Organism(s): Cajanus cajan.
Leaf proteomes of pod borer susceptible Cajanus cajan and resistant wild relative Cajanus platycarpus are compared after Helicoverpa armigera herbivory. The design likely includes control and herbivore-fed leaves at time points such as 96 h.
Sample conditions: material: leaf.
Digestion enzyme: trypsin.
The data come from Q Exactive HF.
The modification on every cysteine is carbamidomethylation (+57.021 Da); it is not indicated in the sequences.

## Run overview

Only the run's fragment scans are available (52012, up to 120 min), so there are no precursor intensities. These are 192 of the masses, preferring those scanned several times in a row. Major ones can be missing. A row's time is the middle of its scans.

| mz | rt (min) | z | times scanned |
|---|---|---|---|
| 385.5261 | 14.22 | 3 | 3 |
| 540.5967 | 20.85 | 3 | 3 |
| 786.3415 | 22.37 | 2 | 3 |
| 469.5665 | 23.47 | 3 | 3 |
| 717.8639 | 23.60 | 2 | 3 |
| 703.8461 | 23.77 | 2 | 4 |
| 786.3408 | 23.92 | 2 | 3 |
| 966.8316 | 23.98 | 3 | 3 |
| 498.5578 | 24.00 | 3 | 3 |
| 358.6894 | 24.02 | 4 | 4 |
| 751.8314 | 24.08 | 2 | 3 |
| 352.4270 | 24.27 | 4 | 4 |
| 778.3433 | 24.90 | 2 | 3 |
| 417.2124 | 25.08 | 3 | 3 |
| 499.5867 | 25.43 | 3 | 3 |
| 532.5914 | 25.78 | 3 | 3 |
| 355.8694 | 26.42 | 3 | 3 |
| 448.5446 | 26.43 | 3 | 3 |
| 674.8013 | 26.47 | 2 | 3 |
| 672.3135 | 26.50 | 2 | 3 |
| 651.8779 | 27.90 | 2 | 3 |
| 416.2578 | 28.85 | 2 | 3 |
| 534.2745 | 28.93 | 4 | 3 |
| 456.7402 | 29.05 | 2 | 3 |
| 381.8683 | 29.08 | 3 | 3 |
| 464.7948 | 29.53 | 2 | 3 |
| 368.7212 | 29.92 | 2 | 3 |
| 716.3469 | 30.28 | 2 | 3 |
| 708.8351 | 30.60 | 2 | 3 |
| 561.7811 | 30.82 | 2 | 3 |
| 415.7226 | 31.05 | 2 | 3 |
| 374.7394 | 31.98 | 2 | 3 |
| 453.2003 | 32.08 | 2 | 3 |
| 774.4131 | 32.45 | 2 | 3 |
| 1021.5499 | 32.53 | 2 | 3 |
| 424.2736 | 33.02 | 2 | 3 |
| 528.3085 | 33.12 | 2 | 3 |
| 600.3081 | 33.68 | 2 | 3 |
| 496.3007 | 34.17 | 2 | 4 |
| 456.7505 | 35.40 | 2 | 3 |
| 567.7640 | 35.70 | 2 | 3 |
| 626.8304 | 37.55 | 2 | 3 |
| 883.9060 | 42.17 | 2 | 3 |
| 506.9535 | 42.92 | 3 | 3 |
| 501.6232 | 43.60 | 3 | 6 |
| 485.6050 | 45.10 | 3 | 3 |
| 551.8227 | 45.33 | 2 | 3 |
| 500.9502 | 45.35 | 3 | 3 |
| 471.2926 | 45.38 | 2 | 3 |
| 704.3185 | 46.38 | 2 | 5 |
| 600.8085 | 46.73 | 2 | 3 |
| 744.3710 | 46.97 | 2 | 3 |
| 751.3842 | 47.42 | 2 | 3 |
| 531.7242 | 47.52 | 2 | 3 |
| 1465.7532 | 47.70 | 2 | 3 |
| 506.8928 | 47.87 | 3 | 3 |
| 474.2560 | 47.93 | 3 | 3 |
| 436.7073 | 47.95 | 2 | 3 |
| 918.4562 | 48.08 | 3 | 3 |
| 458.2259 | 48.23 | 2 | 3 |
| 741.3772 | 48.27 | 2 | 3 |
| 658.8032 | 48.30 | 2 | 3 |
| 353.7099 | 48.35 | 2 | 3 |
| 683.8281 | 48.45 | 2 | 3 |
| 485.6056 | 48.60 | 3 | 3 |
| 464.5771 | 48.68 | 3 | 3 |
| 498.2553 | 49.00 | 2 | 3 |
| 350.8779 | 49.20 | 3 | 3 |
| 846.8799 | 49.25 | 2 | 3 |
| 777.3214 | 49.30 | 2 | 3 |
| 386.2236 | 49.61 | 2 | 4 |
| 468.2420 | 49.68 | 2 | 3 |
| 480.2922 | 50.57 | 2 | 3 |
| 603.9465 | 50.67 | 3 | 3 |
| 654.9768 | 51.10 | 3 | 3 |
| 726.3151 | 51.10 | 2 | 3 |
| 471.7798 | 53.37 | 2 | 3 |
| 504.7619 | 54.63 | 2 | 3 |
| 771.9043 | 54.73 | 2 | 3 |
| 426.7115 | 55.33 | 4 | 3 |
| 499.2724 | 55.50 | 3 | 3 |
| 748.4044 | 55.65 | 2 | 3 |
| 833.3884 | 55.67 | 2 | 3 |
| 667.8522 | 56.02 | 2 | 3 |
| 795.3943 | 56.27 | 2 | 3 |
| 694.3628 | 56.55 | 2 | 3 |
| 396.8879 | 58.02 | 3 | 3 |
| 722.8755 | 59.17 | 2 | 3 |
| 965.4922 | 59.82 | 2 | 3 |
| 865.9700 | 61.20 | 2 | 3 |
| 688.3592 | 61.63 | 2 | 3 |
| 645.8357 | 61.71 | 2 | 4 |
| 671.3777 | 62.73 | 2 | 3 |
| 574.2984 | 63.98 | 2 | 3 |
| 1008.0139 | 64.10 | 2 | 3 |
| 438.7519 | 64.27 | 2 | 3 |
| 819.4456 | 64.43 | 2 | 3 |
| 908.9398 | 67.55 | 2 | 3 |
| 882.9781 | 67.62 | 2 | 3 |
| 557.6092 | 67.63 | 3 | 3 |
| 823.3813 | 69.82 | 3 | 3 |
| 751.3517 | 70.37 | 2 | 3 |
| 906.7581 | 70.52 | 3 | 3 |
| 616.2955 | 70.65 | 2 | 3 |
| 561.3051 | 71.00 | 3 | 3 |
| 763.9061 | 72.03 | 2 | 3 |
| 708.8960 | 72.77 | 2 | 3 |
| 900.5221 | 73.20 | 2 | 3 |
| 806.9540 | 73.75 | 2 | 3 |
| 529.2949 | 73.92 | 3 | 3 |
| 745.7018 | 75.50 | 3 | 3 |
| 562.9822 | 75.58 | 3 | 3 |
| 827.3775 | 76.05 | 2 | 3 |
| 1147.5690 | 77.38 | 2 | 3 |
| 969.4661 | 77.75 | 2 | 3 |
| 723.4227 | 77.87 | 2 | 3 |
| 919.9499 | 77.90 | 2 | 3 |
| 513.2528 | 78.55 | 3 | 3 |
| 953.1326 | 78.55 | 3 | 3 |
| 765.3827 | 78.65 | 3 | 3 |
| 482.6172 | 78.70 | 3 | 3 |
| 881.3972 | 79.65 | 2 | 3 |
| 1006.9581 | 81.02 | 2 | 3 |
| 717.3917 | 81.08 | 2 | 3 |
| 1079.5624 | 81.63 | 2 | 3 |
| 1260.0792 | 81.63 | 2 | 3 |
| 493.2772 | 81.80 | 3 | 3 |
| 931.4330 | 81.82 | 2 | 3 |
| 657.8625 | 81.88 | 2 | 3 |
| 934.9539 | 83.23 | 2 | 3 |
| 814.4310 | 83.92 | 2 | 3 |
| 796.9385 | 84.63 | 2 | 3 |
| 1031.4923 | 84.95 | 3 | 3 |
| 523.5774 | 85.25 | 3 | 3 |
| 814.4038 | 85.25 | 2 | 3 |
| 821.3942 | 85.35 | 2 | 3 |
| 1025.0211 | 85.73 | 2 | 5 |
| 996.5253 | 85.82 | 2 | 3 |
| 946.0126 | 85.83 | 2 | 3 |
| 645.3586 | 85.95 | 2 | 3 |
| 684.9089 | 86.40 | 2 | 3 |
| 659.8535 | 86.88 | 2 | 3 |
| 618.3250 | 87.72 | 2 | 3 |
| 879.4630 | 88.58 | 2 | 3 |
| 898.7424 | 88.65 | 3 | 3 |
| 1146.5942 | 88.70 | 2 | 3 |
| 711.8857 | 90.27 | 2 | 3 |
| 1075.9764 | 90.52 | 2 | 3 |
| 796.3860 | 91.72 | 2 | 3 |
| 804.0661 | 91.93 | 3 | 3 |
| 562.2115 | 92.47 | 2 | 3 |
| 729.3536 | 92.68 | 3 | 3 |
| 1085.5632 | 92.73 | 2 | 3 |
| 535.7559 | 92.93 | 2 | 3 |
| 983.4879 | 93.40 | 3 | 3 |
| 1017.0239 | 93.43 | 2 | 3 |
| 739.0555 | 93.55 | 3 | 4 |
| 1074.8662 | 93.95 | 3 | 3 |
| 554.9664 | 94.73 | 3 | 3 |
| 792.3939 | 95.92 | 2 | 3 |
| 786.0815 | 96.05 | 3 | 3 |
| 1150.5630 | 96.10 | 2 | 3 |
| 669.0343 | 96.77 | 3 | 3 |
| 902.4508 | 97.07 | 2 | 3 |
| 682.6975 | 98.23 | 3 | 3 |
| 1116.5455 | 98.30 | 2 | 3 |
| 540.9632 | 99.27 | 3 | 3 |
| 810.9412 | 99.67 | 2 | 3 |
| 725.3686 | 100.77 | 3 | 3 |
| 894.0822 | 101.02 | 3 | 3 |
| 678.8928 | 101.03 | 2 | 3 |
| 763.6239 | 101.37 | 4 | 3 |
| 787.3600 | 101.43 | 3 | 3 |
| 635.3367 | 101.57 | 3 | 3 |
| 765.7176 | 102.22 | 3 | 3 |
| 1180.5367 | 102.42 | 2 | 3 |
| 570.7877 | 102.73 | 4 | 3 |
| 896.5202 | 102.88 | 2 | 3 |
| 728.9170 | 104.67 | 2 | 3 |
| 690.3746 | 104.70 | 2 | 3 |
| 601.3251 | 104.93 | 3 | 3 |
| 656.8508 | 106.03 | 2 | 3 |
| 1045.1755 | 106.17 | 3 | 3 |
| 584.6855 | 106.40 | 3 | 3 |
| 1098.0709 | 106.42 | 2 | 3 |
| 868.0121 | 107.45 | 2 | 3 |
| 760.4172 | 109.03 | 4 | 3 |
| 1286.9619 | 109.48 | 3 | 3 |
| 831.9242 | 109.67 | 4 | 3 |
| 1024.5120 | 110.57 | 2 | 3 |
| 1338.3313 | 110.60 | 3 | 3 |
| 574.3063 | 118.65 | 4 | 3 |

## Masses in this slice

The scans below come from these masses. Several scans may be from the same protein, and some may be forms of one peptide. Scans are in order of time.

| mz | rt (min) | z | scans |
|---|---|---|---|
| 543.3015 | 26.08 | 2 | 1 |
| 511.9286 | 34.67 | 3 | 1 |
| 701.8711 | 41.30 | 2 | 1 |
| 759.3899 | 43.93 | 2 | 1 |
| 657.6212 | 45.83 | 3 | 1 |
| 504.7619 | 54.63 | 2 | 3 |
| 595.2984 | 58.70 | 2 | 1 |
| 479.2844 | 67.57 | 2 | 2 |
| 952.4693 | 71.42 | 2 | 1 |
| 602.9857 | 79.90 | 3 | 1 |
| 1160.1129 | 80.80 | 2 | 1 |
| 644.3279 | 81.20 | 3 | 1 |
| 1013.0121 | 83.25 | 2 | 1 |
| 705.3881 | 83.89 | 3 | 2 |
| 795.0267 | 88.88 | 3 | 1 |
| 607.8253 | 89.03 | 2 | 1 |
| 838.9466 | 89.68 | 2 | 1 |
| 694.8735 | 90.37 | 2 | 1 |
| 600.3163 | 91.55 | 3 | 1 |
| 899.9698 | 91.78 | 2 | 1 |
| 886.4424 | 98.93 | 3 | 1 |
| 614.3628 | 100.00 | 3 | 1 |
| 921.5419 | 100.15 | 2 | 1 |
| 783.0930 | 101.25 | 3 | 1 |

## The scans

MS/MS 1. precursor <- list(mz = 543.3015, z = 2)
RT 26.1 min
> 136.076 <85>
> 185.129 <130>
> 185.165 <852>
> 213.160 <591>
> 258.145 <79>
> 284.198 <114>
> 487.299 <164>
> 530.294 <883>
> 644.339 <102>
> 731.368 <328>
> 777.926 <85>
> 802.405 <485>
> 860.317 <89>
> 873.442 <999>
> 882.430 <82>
Likeliest peptide: VLAASNPSAQK, 0.99
Source protein: Splicing factor 3B subunit 4 (KK1_028216, A0A151S5P5)
Peak assignments: int. LA = 185.129, a2 = 185.165, b2 = 213.160, y2-NH3 = 258.145, b3 = 284.198, y5 = 530.294, y6 = 644.339, y7 = 731.368, y8 = 802.405, y9 = 873.442

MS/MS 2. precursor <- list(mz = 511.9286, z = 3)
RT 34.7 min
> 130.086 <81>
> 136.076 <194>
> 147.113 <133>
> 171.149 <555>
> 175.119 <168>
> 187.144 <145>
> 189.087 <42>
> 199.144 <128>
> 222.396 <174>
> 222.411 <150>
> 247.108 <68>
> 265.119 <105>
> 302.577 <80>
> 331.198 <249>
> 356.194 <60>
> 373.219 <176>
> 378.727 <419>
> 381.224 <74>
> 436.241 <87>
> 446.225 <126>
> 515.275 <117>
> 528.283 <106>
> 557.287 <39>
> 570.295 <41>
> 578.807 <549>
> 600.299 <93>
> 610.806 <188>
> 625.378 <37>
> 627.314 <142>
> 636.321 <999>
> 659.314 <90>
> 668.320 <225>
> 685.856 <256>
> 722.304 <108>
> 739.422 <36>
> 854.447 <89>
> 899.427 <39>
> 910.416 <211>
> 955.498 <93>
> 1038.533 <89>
Likeliest peptide: VVDTM(ox)TDNLRPTR, 0.99
Source protein: Pyruvate kinase (KK1_029328, A0A151S2F3)
Peak assignments: a2 = 171.149, y1 = 175.119, b2 = 199.144, y3-NH3 = 356.194, y3 = 373.219, y6^2 = 378.727, y7^2 = 436.241, y10-CH4SO^2 = 578.807, y10^2 = 610.806, y5-NH3 = 625.378, y11-CH4SO^2 = 636.321, y11-H2O^2 = 659.314, y11^2 = 668.320, y6-NH3 = 739.422, y7-NH3 = 854.447, y8-NH3 = 955.498

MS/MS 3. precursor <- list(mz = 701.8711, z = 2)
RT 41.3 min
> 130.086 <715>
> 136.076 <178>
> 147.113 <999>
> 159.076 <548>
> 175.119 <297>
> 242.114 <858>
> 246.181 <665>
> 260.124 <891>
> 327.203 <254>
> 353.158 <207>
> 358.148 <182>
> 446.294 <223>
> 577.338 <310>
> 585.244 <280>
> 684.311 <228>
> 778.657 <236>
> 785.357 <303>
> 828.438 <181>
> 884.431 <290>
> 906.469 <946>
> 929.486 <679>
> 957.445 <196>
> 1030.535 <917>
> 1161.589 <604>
Likeliest peptide: TGTLTTNHMTVVK, 0.99
Source protein: Calcium-transporting ATPase (KK1_009627, A0A151TTM3)
Peak assignments: y1-NH3 = 130.086, y1 = 147.113, b2 = 159.076, b3-H2O = 242.114, y2 = 246.181, b3 = 260.124, int. TNH = 353.158, y4 = 446.294, y5 = 577.338, y7 = 828.438, y8 = 929.486, b9 = 957.445, y9 = 1030.535

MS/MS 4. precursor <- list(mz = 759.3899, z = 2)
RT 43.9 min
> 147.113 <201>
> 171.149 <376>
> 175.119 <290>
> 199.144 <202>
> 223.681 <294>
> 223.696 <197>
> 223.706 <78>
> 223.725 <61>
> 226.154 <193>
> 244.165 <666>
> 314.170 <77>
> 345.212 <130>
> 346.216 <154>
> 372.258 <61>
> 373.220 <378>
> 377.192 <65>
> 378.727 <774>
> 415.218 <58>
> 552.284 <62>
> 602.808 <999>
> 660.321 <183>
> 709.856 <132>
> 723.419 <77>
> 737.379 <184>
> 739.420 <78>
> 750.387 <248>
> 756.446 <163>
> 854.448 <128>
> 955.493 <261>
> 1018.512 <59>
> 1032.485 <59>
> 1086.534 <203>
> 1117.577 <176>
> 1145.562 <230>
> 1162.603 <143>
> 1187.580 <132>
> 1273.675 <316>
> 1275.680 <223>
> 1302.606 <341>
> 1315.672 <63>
Relative to scan 2, this peptide measures about 16.00 Da lighter. The peaks in common include scan 2's b2, y1, y3 and y6^2. Shifted by that mass, divided by the ion's charge: scan 2's y10^2 to 602.808, y11^2 to 660.321.
Likeliest peptide: VVDTMTDNLRPTR, 0.99
Source protein: Pyruvate kinase (KK1_029328, A0A151S2F3)
Peak assignments: a2 = 171.149, y1 = 175.119, b2 = 199.144, b3 = 314.170, y3 = 373.220, y6^2 = 378.727, b4 = 415.218, y9^2 = 552.284, y10^2 = 602.808, y11^2 = 660.321, y12^2 = 709.856, y6-NH3 = 739.420, precursor-H2O^2 = 750.387, y6 = 756.446, y7-NH3 = 854.448, y8-NH3 = 955.493, y9-NH3 = 1086.534, b10 = 1145.562, y10-NH3 = 1187.580, y11-NH3 = 1302.606

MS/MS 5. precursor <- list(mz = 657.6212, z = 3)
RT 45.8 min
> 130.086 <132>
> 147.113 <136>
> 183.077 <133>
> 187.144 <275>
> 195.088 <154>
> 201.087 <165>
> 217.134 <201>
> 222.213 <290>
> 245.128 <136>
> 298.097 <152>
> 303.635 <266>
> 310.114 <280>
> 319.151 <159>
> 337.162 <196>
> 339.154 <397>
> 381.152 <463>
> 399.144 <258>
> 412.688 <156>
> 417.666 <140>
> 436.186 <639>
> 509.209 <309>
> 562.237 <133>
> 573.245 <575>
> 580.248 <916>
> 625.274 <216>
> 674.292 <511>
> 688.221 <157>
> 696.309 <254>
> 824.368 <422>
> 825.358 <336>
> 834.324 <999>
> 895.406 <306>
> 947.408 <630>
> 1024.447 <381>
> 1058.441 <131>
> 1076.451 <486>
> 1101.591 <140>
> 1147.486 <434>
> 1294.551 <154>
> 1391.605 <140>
Likeliest peptide: unidentified

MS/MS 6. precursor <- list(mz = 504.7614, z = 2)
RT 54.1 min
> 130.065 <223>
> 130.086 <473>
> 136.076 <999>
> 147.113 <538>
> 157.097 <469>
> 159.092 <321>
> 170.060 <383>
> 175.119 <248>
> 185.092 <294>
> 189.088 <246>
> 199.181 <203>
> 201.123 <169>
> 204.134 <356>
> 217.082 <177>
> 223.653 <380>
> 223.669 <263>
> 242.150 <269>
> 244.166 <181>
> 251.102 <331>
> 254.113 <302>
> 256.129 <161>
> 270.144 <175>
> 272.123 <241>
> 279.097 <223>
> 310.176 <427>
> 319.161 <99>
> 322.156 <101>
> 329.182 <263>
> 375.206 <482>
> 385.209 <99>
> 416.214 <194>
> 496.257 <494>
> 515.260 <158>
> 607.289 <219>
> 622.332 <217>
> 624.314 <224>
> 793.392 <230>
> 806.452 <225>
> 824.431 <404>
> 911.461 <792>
Likeliest peptide: none found

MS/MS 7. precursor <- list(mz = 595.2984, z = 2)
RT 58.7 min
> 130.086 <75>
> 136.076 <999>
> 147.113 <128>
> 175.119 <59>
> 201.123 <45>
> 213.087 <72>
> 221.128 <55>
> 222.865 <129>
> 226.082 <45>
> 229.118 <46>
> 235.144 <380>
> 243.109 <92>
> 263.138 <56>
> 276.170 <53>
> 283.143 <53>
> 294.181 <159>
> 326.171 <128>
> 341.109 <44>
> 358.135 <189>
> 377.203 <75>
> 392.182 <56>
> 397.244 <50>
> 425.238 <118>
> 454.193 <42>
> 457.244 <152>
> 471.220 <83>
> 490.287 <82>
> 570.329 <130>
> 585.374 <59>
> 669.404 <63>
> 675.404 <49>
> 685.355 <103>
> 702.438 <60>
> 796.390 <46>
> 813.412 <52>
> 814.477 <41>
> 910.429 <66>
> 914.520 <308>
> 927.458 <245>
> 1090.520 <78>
Likeliest peptide: VYNQDLYFK, 0.99
Source protein: Pyruvate kinase (KK1_029328, A0A151S2F3)
Peak assignments: y1-NH3 = 130.086, imm Y = 136.076, y1 = 147.113, int. DL-CO = 201.123, int. DL = 229.118, a2 = 235.144, int. NQ = 243.109, b2 = 263.138, y2 = 294.181, int. NQD = 358.135, int. DLY = 392.182, y3 = 457.244, int. NQDL = 471.220, y4 = 570.329, y5 = 685.355, y6-NH3 = 796.390, y6 = 813.412, y7-NH3 = 910.429, y7 = 927.458, y8 = 1090.520
Probable second peptide in the scan: FKPDLVITEK [z=2] - b2 = 276.170, y3 = 377.203, y4 = 490.287, y6 = 702.438, y8 = 914.520

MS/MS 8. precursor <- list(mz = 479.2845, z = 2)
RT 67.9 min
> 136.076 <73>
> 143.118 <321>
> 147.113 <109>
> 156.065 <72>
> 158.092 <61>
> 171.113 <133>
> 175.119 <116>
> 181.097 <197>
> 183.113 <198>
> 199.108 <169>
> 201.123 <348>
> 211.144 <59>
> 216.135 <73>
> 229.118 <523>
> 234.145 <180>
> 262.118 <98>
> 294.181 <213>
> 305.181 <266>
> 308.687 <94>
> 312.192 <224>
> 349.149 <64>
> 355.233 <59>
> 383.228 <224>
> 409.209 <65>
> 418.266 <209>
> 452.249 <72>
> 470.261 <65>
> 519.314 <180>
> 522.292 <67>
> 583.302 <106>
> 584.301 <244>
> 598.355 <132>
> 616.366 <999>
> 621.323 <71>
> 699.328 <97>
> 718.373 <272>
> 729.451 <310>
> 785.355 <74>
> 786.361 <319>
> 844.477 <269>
Likeliest peptide: IDLPTLASK, 0.99
Source protein: Pyruvate kinase (KK1_029328, A0A151S2F3)
Peak assignments: y1 = 147.113, int. PT-CO = 171.113, int. PT-H2O = 181.097, int. PT = 199.108, a2 = 201.123, int. LP = 211.144, y2-H2O = 216.135, b2 = 229.118, y2 = 234.145, int. LPT-H2O = 294.181, y3 = 305.181, y6^2 = 308.687, int. LPT = 312.192, int. PTLA = 383.228, y4 = 418.266, int. PTLAS = 470.261, y5 = 519.314, b5-H2O = 522.292, y6-H2O = 598.355, y6 = 616.366, y7 = 729.451, y8 = 844.477

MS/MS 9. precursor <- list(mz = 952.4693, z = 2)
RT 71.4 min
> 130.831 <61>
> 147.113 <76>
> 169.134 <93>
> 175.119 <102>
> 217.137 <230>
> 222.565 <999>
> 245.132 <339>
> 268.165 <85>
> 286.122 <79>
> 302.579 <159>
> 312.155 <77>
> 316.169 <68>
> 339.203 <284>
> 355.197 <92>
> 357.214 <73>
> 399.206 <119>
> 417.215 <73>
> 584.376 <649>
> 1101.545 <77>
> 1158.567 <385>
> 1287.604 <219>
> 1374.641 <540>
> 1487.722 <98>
Likeliest peptide: LMATLSEGGDDETPLQVK, 0.99
Source protein: Calcium-transporting ATPase (KK1_009627, A0A151TTM3)
Peak assignments: y1 = 147.113, a2 = 217.137, b2 = 245.132, b3 = 316.169, int. PLQ = 339.203, y3-NH3 = 357.214, b4-H2O = 399.206, b4 = 417.215, y5 = 584.376, y10 = 1101.545, y11 = 1158.567, y12 = 1287.604, y13 = 1374.641, y14 = 1487.722

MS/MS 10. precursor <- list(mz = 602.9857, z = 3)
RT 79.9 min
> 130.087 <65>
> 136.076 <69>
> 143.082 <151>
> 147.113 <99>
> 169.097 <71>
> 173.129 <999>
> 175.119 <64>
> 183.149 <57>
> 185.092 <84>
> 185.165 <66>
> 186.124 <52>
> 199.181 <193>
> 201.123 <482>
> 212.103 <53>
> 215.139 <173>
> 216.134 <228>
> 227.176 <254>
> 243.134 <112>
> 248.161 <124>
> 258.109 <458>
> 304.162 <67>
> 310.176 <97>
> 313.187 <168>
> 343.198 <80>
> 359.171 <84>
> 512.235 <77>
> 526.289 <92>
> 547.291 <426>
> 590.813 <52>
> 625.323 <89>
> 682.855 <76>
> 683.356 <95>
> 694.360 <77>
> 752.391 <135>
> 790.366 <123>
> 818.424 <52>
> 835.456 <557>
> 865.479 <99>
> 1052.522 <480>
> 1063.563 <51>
Likeliest peptide: SILEPSKPNFFPAMTK, 0.99
Source protein: Pyruvate kinase (KK1_029328, A0A151S2F3)
Peak assignments: y1-NH3 = 130.087, y1 = 147.113, int. PA = 169.097, a2 = 173.129, int. PS = 185.092, int. IL-CO = 199.181, b2 = 201.123, int. PN = 212.103, int. LE-CO = 215.139, int. SK = 216.134, int. IL = 227.176, int. LE = 243.134, y2 = 248.161, int. PSK = 313.187, int. PNF = 359.171, y5 = 547.291, y10^2 = 590.813, y11-H2O^2 = 625.323, y12^2 = 682.855, y12^2 13C = 683.356, y6 = 694.360, b8-NH3 = 835.456, y9 = 1052.522

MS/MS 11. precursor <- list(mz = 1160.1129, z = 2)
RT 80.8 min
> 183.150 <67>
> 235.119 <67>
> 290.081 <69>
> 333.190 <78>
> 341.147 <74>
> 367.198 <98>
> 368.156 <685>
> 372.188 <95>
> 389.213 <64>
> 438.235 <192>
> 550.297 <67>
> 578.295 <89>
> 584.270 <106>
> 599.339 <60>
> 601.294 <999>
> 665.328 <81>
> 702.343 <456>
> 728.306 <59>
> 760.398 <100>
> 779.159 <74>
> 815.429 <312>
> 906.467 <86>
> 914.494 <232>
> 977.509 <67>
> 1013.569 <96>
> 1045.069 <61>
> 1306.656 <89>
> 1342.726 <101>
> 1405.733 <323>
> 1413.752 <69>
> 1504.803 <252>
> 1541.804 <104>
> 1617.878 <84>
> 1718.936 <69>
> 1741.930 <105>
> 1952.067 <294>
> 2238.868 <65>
Likeliest peptide: TEHPISLQADTLVVLTPDQNK, 0.99
Source protein: Pyruvate kinase (KK1_029328, A0A151S2F3)
Peak assignments: int. HP = 235.119, int. PDQ = 341.147, b3 = 368.156, y3-NH3 = 372.188, y3 = 389.213, a5 = 550.297, b5 = 578.295, y5-NH3 = 584.270, y5 = 601.294, b6 = 665.328, y6 = 702.343, b7-H2O = 760.398, y7 = 815.429, b8 = 906.467, y8 = 914.494, b9 = 977.509, y9 = 1013.569, y19^2 = 1045.069, b12 = 1306.656, y12 = 1342.726, b13 = 1405.733, y13 = 1413.752, b14 = 1504.803, y14 = 1541.804, b15 = 1617.878, b16 = 1718.936, y16 = 1741.930, y18 = 1952.067

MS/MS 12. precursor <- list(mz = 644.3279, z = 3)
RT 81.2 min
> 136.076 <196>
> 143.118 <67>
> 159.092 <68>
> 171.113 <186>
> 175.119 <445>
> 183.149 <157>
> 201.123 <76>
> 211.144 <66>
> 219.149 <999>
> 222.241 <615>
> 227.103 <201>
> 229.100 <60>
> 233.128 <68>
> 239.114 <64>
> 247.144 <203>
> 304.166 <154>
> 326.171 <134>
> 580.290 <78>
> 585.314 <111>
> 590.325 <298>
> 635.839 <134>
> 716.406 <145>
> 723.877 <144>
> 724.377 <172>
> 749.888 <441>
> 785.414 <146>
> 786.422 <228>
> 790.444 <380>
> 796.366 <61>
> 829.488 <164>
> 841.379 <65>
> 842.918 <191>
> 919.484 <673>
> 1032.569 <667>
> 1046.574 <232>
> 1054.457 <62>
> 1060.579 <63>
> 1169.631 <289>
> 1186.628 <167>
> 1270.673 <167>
Likeliest peptide: FVGEPMTHLESIASSAVR, 0.99
Source protein: Pyruvate kinase (KK1_029328, A0A151S2F3)
Peak assignments: int. AV-CO = 143.118, int. AV = 171.113, y1 = 175.119, int. SI = 201.123, a2 = 219.149, int. EP = 227.103, int. PM = 229.100, int. TH = 239.114, b2 = 247.144, b3 = 304.166, int. PMTHL = 580.290, y11^2 = 585.314, y6 = 590.325, y12^2 = 635.839, y14^2 = 749.888, y8 = 790.444, y16^2 = 842.918, y9 = 919.484, y10 = 1032.569, y11 = 1169.631, y12 = 1270.673

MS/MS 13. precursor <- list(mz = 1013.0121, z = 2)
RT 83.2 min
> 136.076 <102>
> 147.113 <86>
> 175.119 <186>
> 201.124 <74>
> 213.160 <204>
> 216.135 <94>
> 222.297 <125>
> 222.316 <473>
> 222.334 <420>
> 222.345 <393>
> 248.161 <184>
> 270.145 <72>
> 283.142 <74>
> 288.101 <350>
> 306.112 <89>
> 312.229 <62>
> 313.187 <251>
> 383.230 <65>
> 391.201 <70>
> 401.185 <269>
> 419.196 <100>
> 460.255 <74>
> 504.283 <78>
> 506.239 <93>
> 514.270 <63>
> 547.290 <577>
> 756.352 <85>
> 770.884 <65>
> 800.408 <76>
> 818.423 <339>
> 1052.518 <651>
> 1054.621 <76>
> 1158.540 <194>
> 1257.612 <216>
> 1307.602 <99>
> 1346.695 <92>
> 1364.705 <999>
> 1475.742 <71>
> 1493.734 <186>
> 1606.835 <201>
Compared with scan 10, this peptide measures about 218.07 Da heavier. Shared peaks include scan 10's y1, y2, y5 and y9. Moved by the same mass: that scan's b2 to 419.196 (b4 here).
Likeliest peptide: MSSILEPSKPNFFPAMTK, 0.90
Source protein: Pyruvate kinase (KK1_029328, A0A151S2F3)
Peak assignments: y1 = 147.113, int. SI = 201.124, int. SK = 216.135, y2 = 248.161, b3-H2O = 288.101, b3 = 306.112, int. PSK = 313.187, a4 = 391.201, b4-H2O = 401.185, b4 = 419.196, int. PNFF = 506.239, b5-H2O = 514.270, y5 = 547.290, y9 = 1052.518, y12-H2O = 1346.695, y12 = 1364.705, y13-H2O = 1475.742, y13 = 1493.734, y14 = 1606.835

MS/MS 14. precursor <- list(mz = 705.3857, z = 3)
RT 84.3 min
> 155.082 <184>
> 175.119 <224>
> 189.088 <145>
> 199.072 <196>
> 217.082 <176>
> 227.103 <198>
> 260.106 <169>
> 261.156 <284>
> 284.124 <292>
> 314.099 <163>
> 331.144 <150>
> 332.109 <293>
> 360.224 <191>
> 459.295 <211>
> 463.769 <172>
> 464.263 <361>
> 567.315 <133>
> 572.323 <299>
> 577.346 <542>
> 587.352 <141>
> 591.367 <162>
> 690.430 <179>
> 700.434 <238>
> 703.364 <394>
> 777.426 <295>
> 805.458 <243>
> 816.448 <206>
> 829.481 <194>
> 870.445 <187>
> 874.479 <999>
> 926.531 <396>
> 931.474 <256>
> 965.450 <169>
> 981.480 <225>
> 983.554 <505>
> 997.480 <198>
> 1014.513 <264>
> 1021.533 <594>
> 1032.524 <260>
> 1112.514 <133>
Likeliest peptide: KLCAVMLDTVGPELQVVNK, 0.99
Source protein: Pyruvate kinase (KK1_029328, A0A151S2F3)
Peak assignments: y2 = 261.156, int. GPE = 284.124, int. CAV = 331.144, y3 = 360.224, y4 = 459.295, y8^2 = 463.769, int. PELQV = 567.315, b5 = 572.323, y5 = 587.352, y6 = 700.434, b6 = 703.364, b7 = 816.448, y7 = 829.481, y8 = 926.531, b8 = 931.474, y9 = 983.554, b9-H2O = 1014.513, b9 = 1032.524

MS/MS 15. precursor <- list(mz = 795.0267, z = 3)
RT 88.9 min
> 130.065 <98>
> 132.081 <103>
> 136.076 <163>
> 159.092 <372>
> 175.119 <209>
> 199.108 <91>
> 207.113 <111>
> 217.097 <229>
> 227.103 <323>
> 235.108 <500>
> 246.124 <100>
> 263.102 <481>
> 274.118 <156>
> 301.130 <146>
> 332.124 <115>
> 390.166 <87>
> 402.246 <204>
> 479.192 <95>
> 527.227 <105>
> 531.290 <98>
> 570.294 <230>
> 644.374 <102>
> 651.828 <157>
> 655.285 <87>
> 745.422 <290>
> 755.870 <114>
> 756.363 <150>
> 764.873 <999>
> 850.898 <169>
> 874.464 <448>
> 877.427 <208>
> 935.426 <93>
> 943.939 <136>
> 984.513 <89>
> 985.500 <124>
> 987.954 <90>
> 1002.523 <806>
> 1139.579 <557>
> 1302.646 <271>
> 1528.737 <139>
Likeliest peptide: FDFSWGDPEYHQETLENLR, 0.99
Source protein: Pyruvate kinase (KK1_029328, A0A151S2F3)
Peak assignments: imm Y = 136.076, imm W = 159.092, y1 = 175.119, int. PE-CO = 199.108, int. PE = 227.103, a2 = 235.108, int. SW-CO = 246.124, b2 = 263.102, int. SW = 274.118, int. YH = 301.130, int. PEY = 390.166, y3 = 402.246, b4-H2O = 479.192, int. PEYH = 527.227, y4 = 531.290, y9^2 = 570.294, y5 = 644.374, y10^2 = 651.828, int. PEYHQ = 655.285, y6 = 745.422, y12-H2O^2 = 755.870, y12-NH3^2 = 756.363, y12^2 = 764.873, y14^2 = 850.898, y7 = 874.464, y15-NH3^2 = 935.426, y15^2 = 943.939, y8-H2O = 984.513, y8-NH3 = 985.500, y8 = 1002.523, y9 = 1139.579, y10 = 1302.646, y12 = 1528.737

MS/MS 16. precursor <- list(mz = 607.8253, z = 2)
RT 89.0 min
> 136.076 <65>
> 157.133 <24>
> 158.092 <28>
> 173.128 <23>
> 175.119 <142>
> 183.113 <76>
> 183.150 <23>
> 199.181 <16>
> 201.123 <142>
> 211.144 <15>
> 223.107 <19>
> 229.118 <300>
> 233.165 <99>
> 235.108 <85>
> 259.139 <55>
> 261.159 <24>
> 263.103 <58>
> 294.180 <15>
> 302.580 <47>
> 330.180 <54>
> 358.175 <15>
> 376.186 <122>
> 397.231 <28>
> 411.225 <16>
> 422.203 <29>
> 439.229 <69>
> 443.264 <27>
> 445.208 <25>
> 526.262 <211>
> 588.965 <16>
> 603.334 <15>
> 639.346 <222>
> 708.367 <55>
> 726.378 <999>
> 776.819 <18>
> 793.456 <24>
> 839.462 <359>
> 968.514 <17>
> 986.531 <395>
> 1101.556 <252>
Likeliest peptide: IDFLSLSYTR, 0.99
Source protein: Pyruvate kinase (KK1_029328, A0A151S2F3)
Peak assignments: imm Y = 136.076, y1-NH3 = 158.092, y1 = 175.119, a2 = 201.123, b2 = 229.118, int. FL-CO = 233.165, int. DF-CO = 235.108, y2-NH3 = 259.139, int. FL = 261.159, int. DF = 263.103, b3-H2O = 358.175, b3 = 376.186, y7-H2O^2 = 411.225, y3-NH3 = 422.203, y3 = 439.229, y4 = 526.262, y5 = 639.346, y6-H2O = 708.367, y6 = 726.378, y7 = 839.462, y8-H2O = 968.514, y8 = 986.531, y9 = 1101.556

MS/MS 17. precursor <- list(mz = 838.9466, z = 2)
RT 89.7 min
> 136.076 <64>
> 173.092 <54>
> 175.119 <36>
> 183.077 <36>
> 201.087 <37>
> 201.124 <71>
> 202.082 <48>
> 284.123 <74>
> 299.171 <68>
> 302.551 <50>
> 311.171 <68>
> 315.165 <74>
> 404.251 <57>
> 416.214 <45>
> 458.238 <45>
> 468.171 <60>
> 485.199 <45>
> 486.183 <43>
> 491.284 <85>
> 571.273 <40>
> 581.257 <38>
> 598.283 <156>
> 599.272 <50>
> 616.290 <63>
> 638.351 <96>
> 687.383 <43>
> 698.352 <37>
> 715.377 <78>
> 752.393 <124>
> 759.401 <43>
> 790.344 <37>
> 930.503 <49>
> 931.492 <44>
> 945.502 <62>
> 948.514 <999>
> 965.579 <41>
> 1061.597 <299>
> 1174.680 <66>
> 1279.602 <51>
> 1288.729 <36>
Likeliest peptide: EATSNLLPVNFSGLSK, 0.99
Source protein: Pyruvate kinase (KK1_029328, A0A151S2F3)
Peak assignments: a2 = 173.092, b2-H2O = 183.077, b2 = 201.087, int. LS = 201.124, int. SN = 202.082, b3-H2O = 284.123, int. PVN = 311.171, int. SNL = 315.165, y4 = 404.251, int. TSNL = 416.214, int. PVNF = 458.238, b5-H2O = 485.199, b5-NH3 = 486.183, y5 = 491.284, b6-H2O = 598.283, b6-NH3 = 599.272, b6 = 616.290, y6 = 638.351, y7 = 752.393, y9-H2O = 930.503, y9-NH3 = 931.492, y9 = 948.514, y10 = 1061.597, y11 = 1174.680, y12 = 1288.729

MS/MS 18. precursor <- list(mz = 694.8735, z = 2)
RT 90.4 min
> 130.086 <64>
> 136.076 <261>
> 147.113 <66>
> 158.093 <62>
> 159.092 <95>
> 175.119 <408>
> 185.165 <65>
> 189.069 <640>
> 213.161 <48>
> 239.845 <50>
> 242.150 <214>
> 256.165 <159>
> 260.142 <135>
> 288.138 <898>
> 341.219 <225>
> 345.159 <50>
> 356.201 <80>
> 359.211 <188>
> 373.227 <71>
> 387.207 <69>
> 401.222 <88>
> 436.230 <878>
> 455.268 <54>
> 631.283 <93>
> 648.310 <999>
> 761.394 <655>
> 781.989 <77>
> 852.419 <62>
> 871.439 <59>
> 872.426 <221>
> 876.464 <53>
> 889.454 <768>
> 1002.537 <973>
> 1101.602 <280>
Likeliest peptide: MGVVLQLPDGGFR, 0.99
Source protein: Calcium-transporting ATPase (KK1_009627, A0A151TTM3)
Peak assignments: y1-NH3 = 158.093, y1 = 175.119, int. VL-CO = 185.165, b2 = 189.069, int. VL = 213.161, int. LQ = 242.150, int. GVV = 256.165, a3 = 260.142, b3 = 288.138, int. VLQ = 341.219, a4 = 359.211, b4 = 387.207, y4 = 436.230, y6-NH3 = 631.283, y6 = 648.310, y7 = 761.394, y8-H2O = 871.439, y8-NH3 = 872.426, y8 = 889.454, y9 = 1002.537, y10 = 1101.602

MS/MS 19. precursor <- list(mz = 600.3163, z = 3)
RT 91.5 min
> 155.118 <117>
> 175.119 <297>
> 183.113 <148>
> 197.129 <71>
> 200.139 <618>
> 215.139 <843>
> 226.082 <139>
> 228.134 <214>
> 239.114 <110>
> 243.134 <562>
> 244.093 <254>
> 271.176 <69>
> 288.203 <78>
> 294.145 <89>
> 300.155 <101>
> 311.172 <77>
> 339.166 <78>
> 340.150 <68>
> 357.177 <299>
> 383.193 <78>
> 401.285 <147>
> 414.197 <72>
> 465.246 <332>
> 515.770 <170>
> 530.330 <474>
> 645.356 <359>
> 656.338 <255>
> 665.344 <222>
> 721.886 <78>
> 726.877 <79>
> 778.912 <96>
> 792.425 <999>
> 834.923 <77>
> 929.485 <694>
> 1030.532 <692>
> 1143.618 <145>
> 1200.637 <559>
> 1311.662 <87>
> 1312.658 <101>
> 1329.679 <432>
Likeliest peptide: IENIEGLTHFDEILR, 0.99
Source protein: Pyruvate kinase (KK1_029328, A0A151S2F3)
Peak assignments: y1 = 175.119, int. NI-CO = 200.139, a2 = 215.139, int. EN-H2O = 226.082, int. NI = 228.134, int. TH = 239.114, b2 = 243.134, int. EN = 244.093, y2-NH3 = 271.176, y2 = 288.203, int. IEG = 300.155, b3-H2O = 339.166, b3-NH3 = 340.150, b3 = 357.177, y3 = 401.285, int. NIEG = 414.197, y7^2 = 465.246, y8^2 = 515.770, y4 = 530.330, y5 = 645.356, y11^2 = 665.344, y12^2 = 721.886, y13^2 = 778.912, y6 = 792.425, y14-NH3^2 = 834.923, y7 = 929.485, y8 = 1030.532, y9 = 1143.618, y10 = 1200.637, y11-H2O = 1311.662, y11-NH3 = 1312.658, y11 = 1329.679

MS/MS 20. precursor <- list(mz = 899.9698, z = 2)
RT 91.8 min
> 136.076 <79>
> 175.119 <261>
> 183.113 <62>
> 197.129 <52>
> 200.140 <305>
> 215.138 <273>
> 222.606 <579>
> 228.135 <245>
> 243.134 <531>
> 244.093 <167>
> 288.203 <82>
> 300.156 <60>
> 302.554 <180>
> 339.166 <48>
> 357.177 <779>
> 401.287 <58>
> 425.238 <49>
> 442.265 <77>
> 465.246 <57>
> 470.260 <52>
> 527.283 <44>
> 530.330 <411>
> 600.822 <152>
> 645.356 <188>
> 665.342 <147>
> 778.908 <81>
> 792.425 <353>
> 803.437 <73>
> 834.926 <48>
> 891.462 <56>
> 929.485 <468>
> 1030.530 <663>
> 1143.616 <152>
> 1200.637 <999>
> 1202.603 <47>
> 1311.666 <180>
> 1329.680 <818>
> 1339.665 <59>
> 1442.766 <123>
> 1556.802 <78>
Same neutral mass as scan 19, at another charge and at about the same time. The peaks in common include scan 19's y7, y7^2, y8, y9, y10, y11, y11^2 and y13^2.
Likeliest peptide: IENIEGLTHFDEILR, 0.99
Source protein: Pyruvate kinase (KK1_029328, A0A151S2F3)
Peak assignments: y1 = 175.119, int. NI-CO = 200.140, a2 = 215.138, int. NI = 228.135, b2 = 243.134, int. EN = 244.093, y2 = 288.203, int. IEG = 300.156, b3-H2O = 339.166, b3 = 357.177, y3 = 401.287, a4 = 442.265, y7^2 = 465.246, b4 = 470.260, y4 = 530.330, y10^2 = 600.822, y5 = 645.356, y11^2 = 665.342, y13^2 = 778.908, y6 = 792.425, precursor-NH3^2 = 891.462, y7 = 929.485, y8 = 1030.530, y9 = 1143.616, y10 = 1200.637, y11-H2O = 1311.666, y11 = 1329.680, y12 = 1442.766, y13 = 1556.802

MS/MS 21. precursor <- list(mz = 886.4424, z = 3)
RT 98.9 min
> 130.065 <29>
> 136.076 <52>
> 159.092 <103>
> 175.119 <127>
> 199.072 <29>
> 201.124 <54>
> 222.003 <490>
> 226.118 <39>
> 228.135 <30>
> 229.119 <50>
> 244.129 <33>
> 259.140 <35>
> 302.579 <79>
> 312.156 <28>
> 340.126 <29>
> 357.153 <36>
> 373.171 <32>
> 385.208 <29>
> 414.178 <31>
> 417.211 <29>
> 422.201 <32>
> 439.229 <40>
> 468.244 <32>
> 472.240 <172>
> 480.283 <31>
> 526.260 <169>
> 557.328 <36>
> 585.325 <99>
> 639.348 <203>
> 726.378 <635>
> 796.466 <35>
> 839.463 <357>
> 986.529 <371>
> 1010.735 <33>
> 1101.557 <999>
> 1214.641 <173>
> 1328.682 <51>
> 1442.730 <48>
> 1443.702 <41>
Against scan 16, the neutral mass is about 1442.67 Da heavier. Recurring here: scan 16's y1, y3, y4, y5, y6, y7, y8 and y9.
Likeliest peptide: DKEVISTWGAQNNIDFLSLSYTR, 0.99
Source protein: Pyruvate kinase (KK1_029328, A0A151S2F3)
Peak assignments: imm Y = 136.076, imm W = 159.092, y1 = 175.119, int. IS = 201.124, b2-H2O = 226.118, int. NI = 228.135, int. EV = 229.119, b2 = 244.129, y2-NH3 = 259.140, int. QNN = 357.153, b3 = 373.171, y3-NH3 = 422.201, y3 = 439.229, b4 = 472.240, y4 = 526.260, a5 = 557.328, b5 = 585.325, y5 = 639.348, y6 = 726.378, y7 = 839.463, y8 = 986.529, y9 = 1101.557, y10 = 1214.641, y11 = 1328.682, y12 = 1442.730

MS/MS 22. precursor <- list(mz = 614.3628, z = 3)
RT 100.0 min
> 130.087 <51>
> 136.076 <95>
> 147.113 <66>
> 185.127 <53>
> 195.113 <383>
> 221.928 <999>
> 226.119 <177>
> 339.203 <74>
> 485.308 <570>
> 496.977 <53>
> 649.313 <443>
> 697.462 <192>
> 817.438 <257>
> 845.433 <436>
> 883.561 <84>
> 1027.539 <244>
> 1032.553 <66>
Likeliest peptide: YRPTMPVISVVIPQLK, 0.90
Source protein: Pyruvate kinase (KK1_029328, A0A151S2F3)
Peak assignments: y1-NH3 = 130.087, imm Y = 136.076, y1 = 147.113, int. PQ = 226.119, int. IPQ = 339.203, y4 = 485.308, b5 = 649.313, y6 = 697.462, a7 = 817.438, b7 = 845.433, y8 = 883.561, b9-H2O = 1027.539

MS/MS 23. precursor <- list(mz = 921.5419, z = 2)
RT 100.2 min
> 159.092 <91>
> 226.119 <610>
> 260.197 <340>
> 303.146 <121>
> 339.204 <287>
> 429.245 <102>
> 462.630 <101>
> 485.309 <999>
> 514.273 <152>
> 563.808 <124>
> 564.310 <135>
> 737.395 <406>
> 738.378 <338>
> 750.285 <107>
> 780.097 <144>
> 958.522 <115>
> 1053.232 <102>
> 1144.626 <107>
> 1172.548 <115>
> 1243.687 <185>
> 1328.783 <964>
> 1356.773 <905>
Likeliest peptide: YRPTMPVISVVIPQLK selected as M+1, 0.90
Source protein: Pyruvate kinase (KK1_029328, A0A151S2F3)
Peak assignments: int. PQ = 226.119, y2 = 260.197, b2-NH3 = 303.146, int. IPQ = 339.204, y4 = 485.309, b9-H2O^2 = 514.273, b10-H2O^2 = 563.808, b10-H2O^2 13C = 564.310, b8 = 958.522, b10 = 1144.626, b11 = 1243.687, a12 = 1328.783, b12 = 1356.773

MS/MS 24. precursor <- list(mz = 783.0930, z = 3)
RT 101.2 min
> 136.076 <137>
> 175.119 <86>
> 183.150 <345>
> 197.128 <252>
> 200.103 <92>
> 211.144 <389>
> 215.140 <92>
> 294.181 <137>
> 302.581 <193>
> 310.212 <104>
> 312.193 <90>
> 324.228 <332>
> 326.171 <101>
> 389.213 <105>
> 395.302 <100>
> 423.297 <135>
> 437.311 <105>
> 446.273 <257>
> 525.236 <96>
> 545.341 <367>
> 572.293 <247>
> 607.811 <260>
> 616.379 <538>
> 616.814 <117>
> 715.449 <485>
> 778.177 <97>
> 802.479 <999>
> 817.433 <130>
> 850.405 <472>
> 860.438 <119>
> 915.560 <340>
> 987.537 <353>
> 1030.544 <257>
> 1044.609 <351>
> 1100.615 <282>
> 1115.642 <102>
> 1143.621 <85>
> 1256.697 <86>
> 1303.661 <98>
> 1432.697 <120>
Likeliest peptide: AQTSHPLDPLTAAEISVAVATVR, 0.99
Source protein: Amine oxidase (KK1_028905, A0A151S3I0)
Peak assignments: y1 = 175.119, int. PL-CO = 183.150, int. LT-H2O = 197.128, b2 = 200.103, int. PL = 211.144, int. LT = 215.140, int. PLT-H2O = 294.181, int. PLT = 312.193, int. PLD = 326.171, y4 = 446.273, b5 = 525.236, y5 = 545.341, b11-H2O^2 = 572.293, b12-H2O^2 = 607.811, y6 = 616.379, b12^2 = 616.814, y7 = 715.449, y8 = 802.479, b8 = 850.405, y9 = 915.560, y10 = 1044.609, y11 = 1115.642, b13 = 1303.661, b14 = 1432.697

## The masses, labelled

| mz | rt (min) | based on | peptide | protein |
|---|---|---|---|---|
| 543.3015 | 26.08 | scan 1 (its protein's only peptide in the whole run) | VLAASNPSAQK | Splicing factor 3B subunit 4 (A0A151S5P5) (rests on one peptide) |
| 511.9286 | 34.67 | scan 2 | VVDTM(ox)TDNLRPTR | Pyruvate kinase (A0A151S2F3) |
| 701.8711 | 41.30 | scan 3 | TGTLTTNHMTVVK | Calcium-transporting ATPase (A0A151TTM3) |
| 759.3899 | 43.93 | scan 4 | VVDTMTDNLRPTR | Pyruvate kinase (A0A151S2F3) |
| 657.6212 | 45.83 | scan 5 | unknown | - |
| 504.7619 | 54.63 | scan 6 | unknown | - |
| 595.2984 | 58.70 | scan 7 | VYNQDLYFK | Pyruvate kinase (A0A151S2F3) |
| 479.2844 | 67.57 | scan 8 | IDLPTLASK | Pyruvate kinase (A0A151S2F3) |
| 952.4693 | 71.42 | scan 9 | LMATLSEGGDDETPLQVK | Calcium-transporting ATPase (A0A151TTM3) |
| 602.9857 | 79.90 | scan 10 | SILEPSKPNFFPAMTK | Pyruvate kinase (A0A151S2F3) |
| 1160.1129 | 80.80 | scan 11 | TEHPISLQADTLVVLTPDQNK | Pyruvate kinase (A0A151S2F3) |
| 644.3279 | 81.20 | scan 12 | FVGEPMTHLESIASSAVR | Pyruvate kinase (A0A151S2F3) |
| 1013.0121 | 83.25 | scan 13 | MSSILEPSKPNFFPAMTK | Pyruvate kinase (A0A151S2F3) |
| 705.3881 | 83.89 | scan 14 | KLCAVMLDTVGPELQVVNK | Pyruvate kinase (A0A151S2F3) |
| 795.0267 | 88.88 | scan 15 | FDFSWGDPEYHQETLENLR | Pyruvate kinase (A0A151S2F3) |
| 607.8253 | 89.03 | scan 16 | IDFLSLSYTR | Pyruvate kinase (A0A151S2F3) |
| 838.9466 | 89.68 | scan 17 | EATSNLLPVNFSGLSK | Pyruvate kinase (A0A151S2F3) |
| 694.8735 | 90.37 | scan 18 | MGVVLQLPDGGFR | Calcium-transporting ATPase (A0A151TTM3) |
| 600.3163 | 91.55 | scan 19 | IENIEGLTHFDEILR | Pyruvate kinase (A0A151S2F3) |
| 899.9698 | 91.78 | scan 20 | IENIEGLTHFDEILR | Pyruvate kinase (A0A151S2F3) |
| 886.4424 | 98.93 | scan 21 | DKEVISTWGAQNNIDFLSLSYTR | Pyruvate kinase (A0A151S2F3) |
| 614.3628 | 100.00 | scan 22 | YRPTMPVISVVIPQLK | Pyruvate kinase (A0A151S2F3) |
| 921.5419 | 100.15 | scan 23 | YRPTMPVISVVIPQLK selected as M+1 | Pyruvate kinase (A0A151S2F3) |
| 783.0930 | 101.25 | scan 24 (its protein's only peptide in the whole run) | AQTSHPLDPLTAAEISVAVATVR | Amine oxidase (A0A151S3I0) (rests on one peptide) |

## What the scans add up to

- Scans 2, 4, 7, 8, 10, 11, 12, 13, 14, 15, 16, 17, 19, 20, 21, 22 and 23: 14 peptides of Pyruvate kinase (KK1_029328, A0A151S2F3). These scans cover residues 1-18, 46-64, 72-127, 186-217, 244-258, 302-314, 360-368, 373-390 and 416-431 of its 514 residues.
- Scans 3, 9 and 18: 3 peptides of Calcium-transporting ATPase (KK1_009627, A0A151TTM3). These scans cover residues 332-349, 458-470 and 561-573 of its 1015 residues.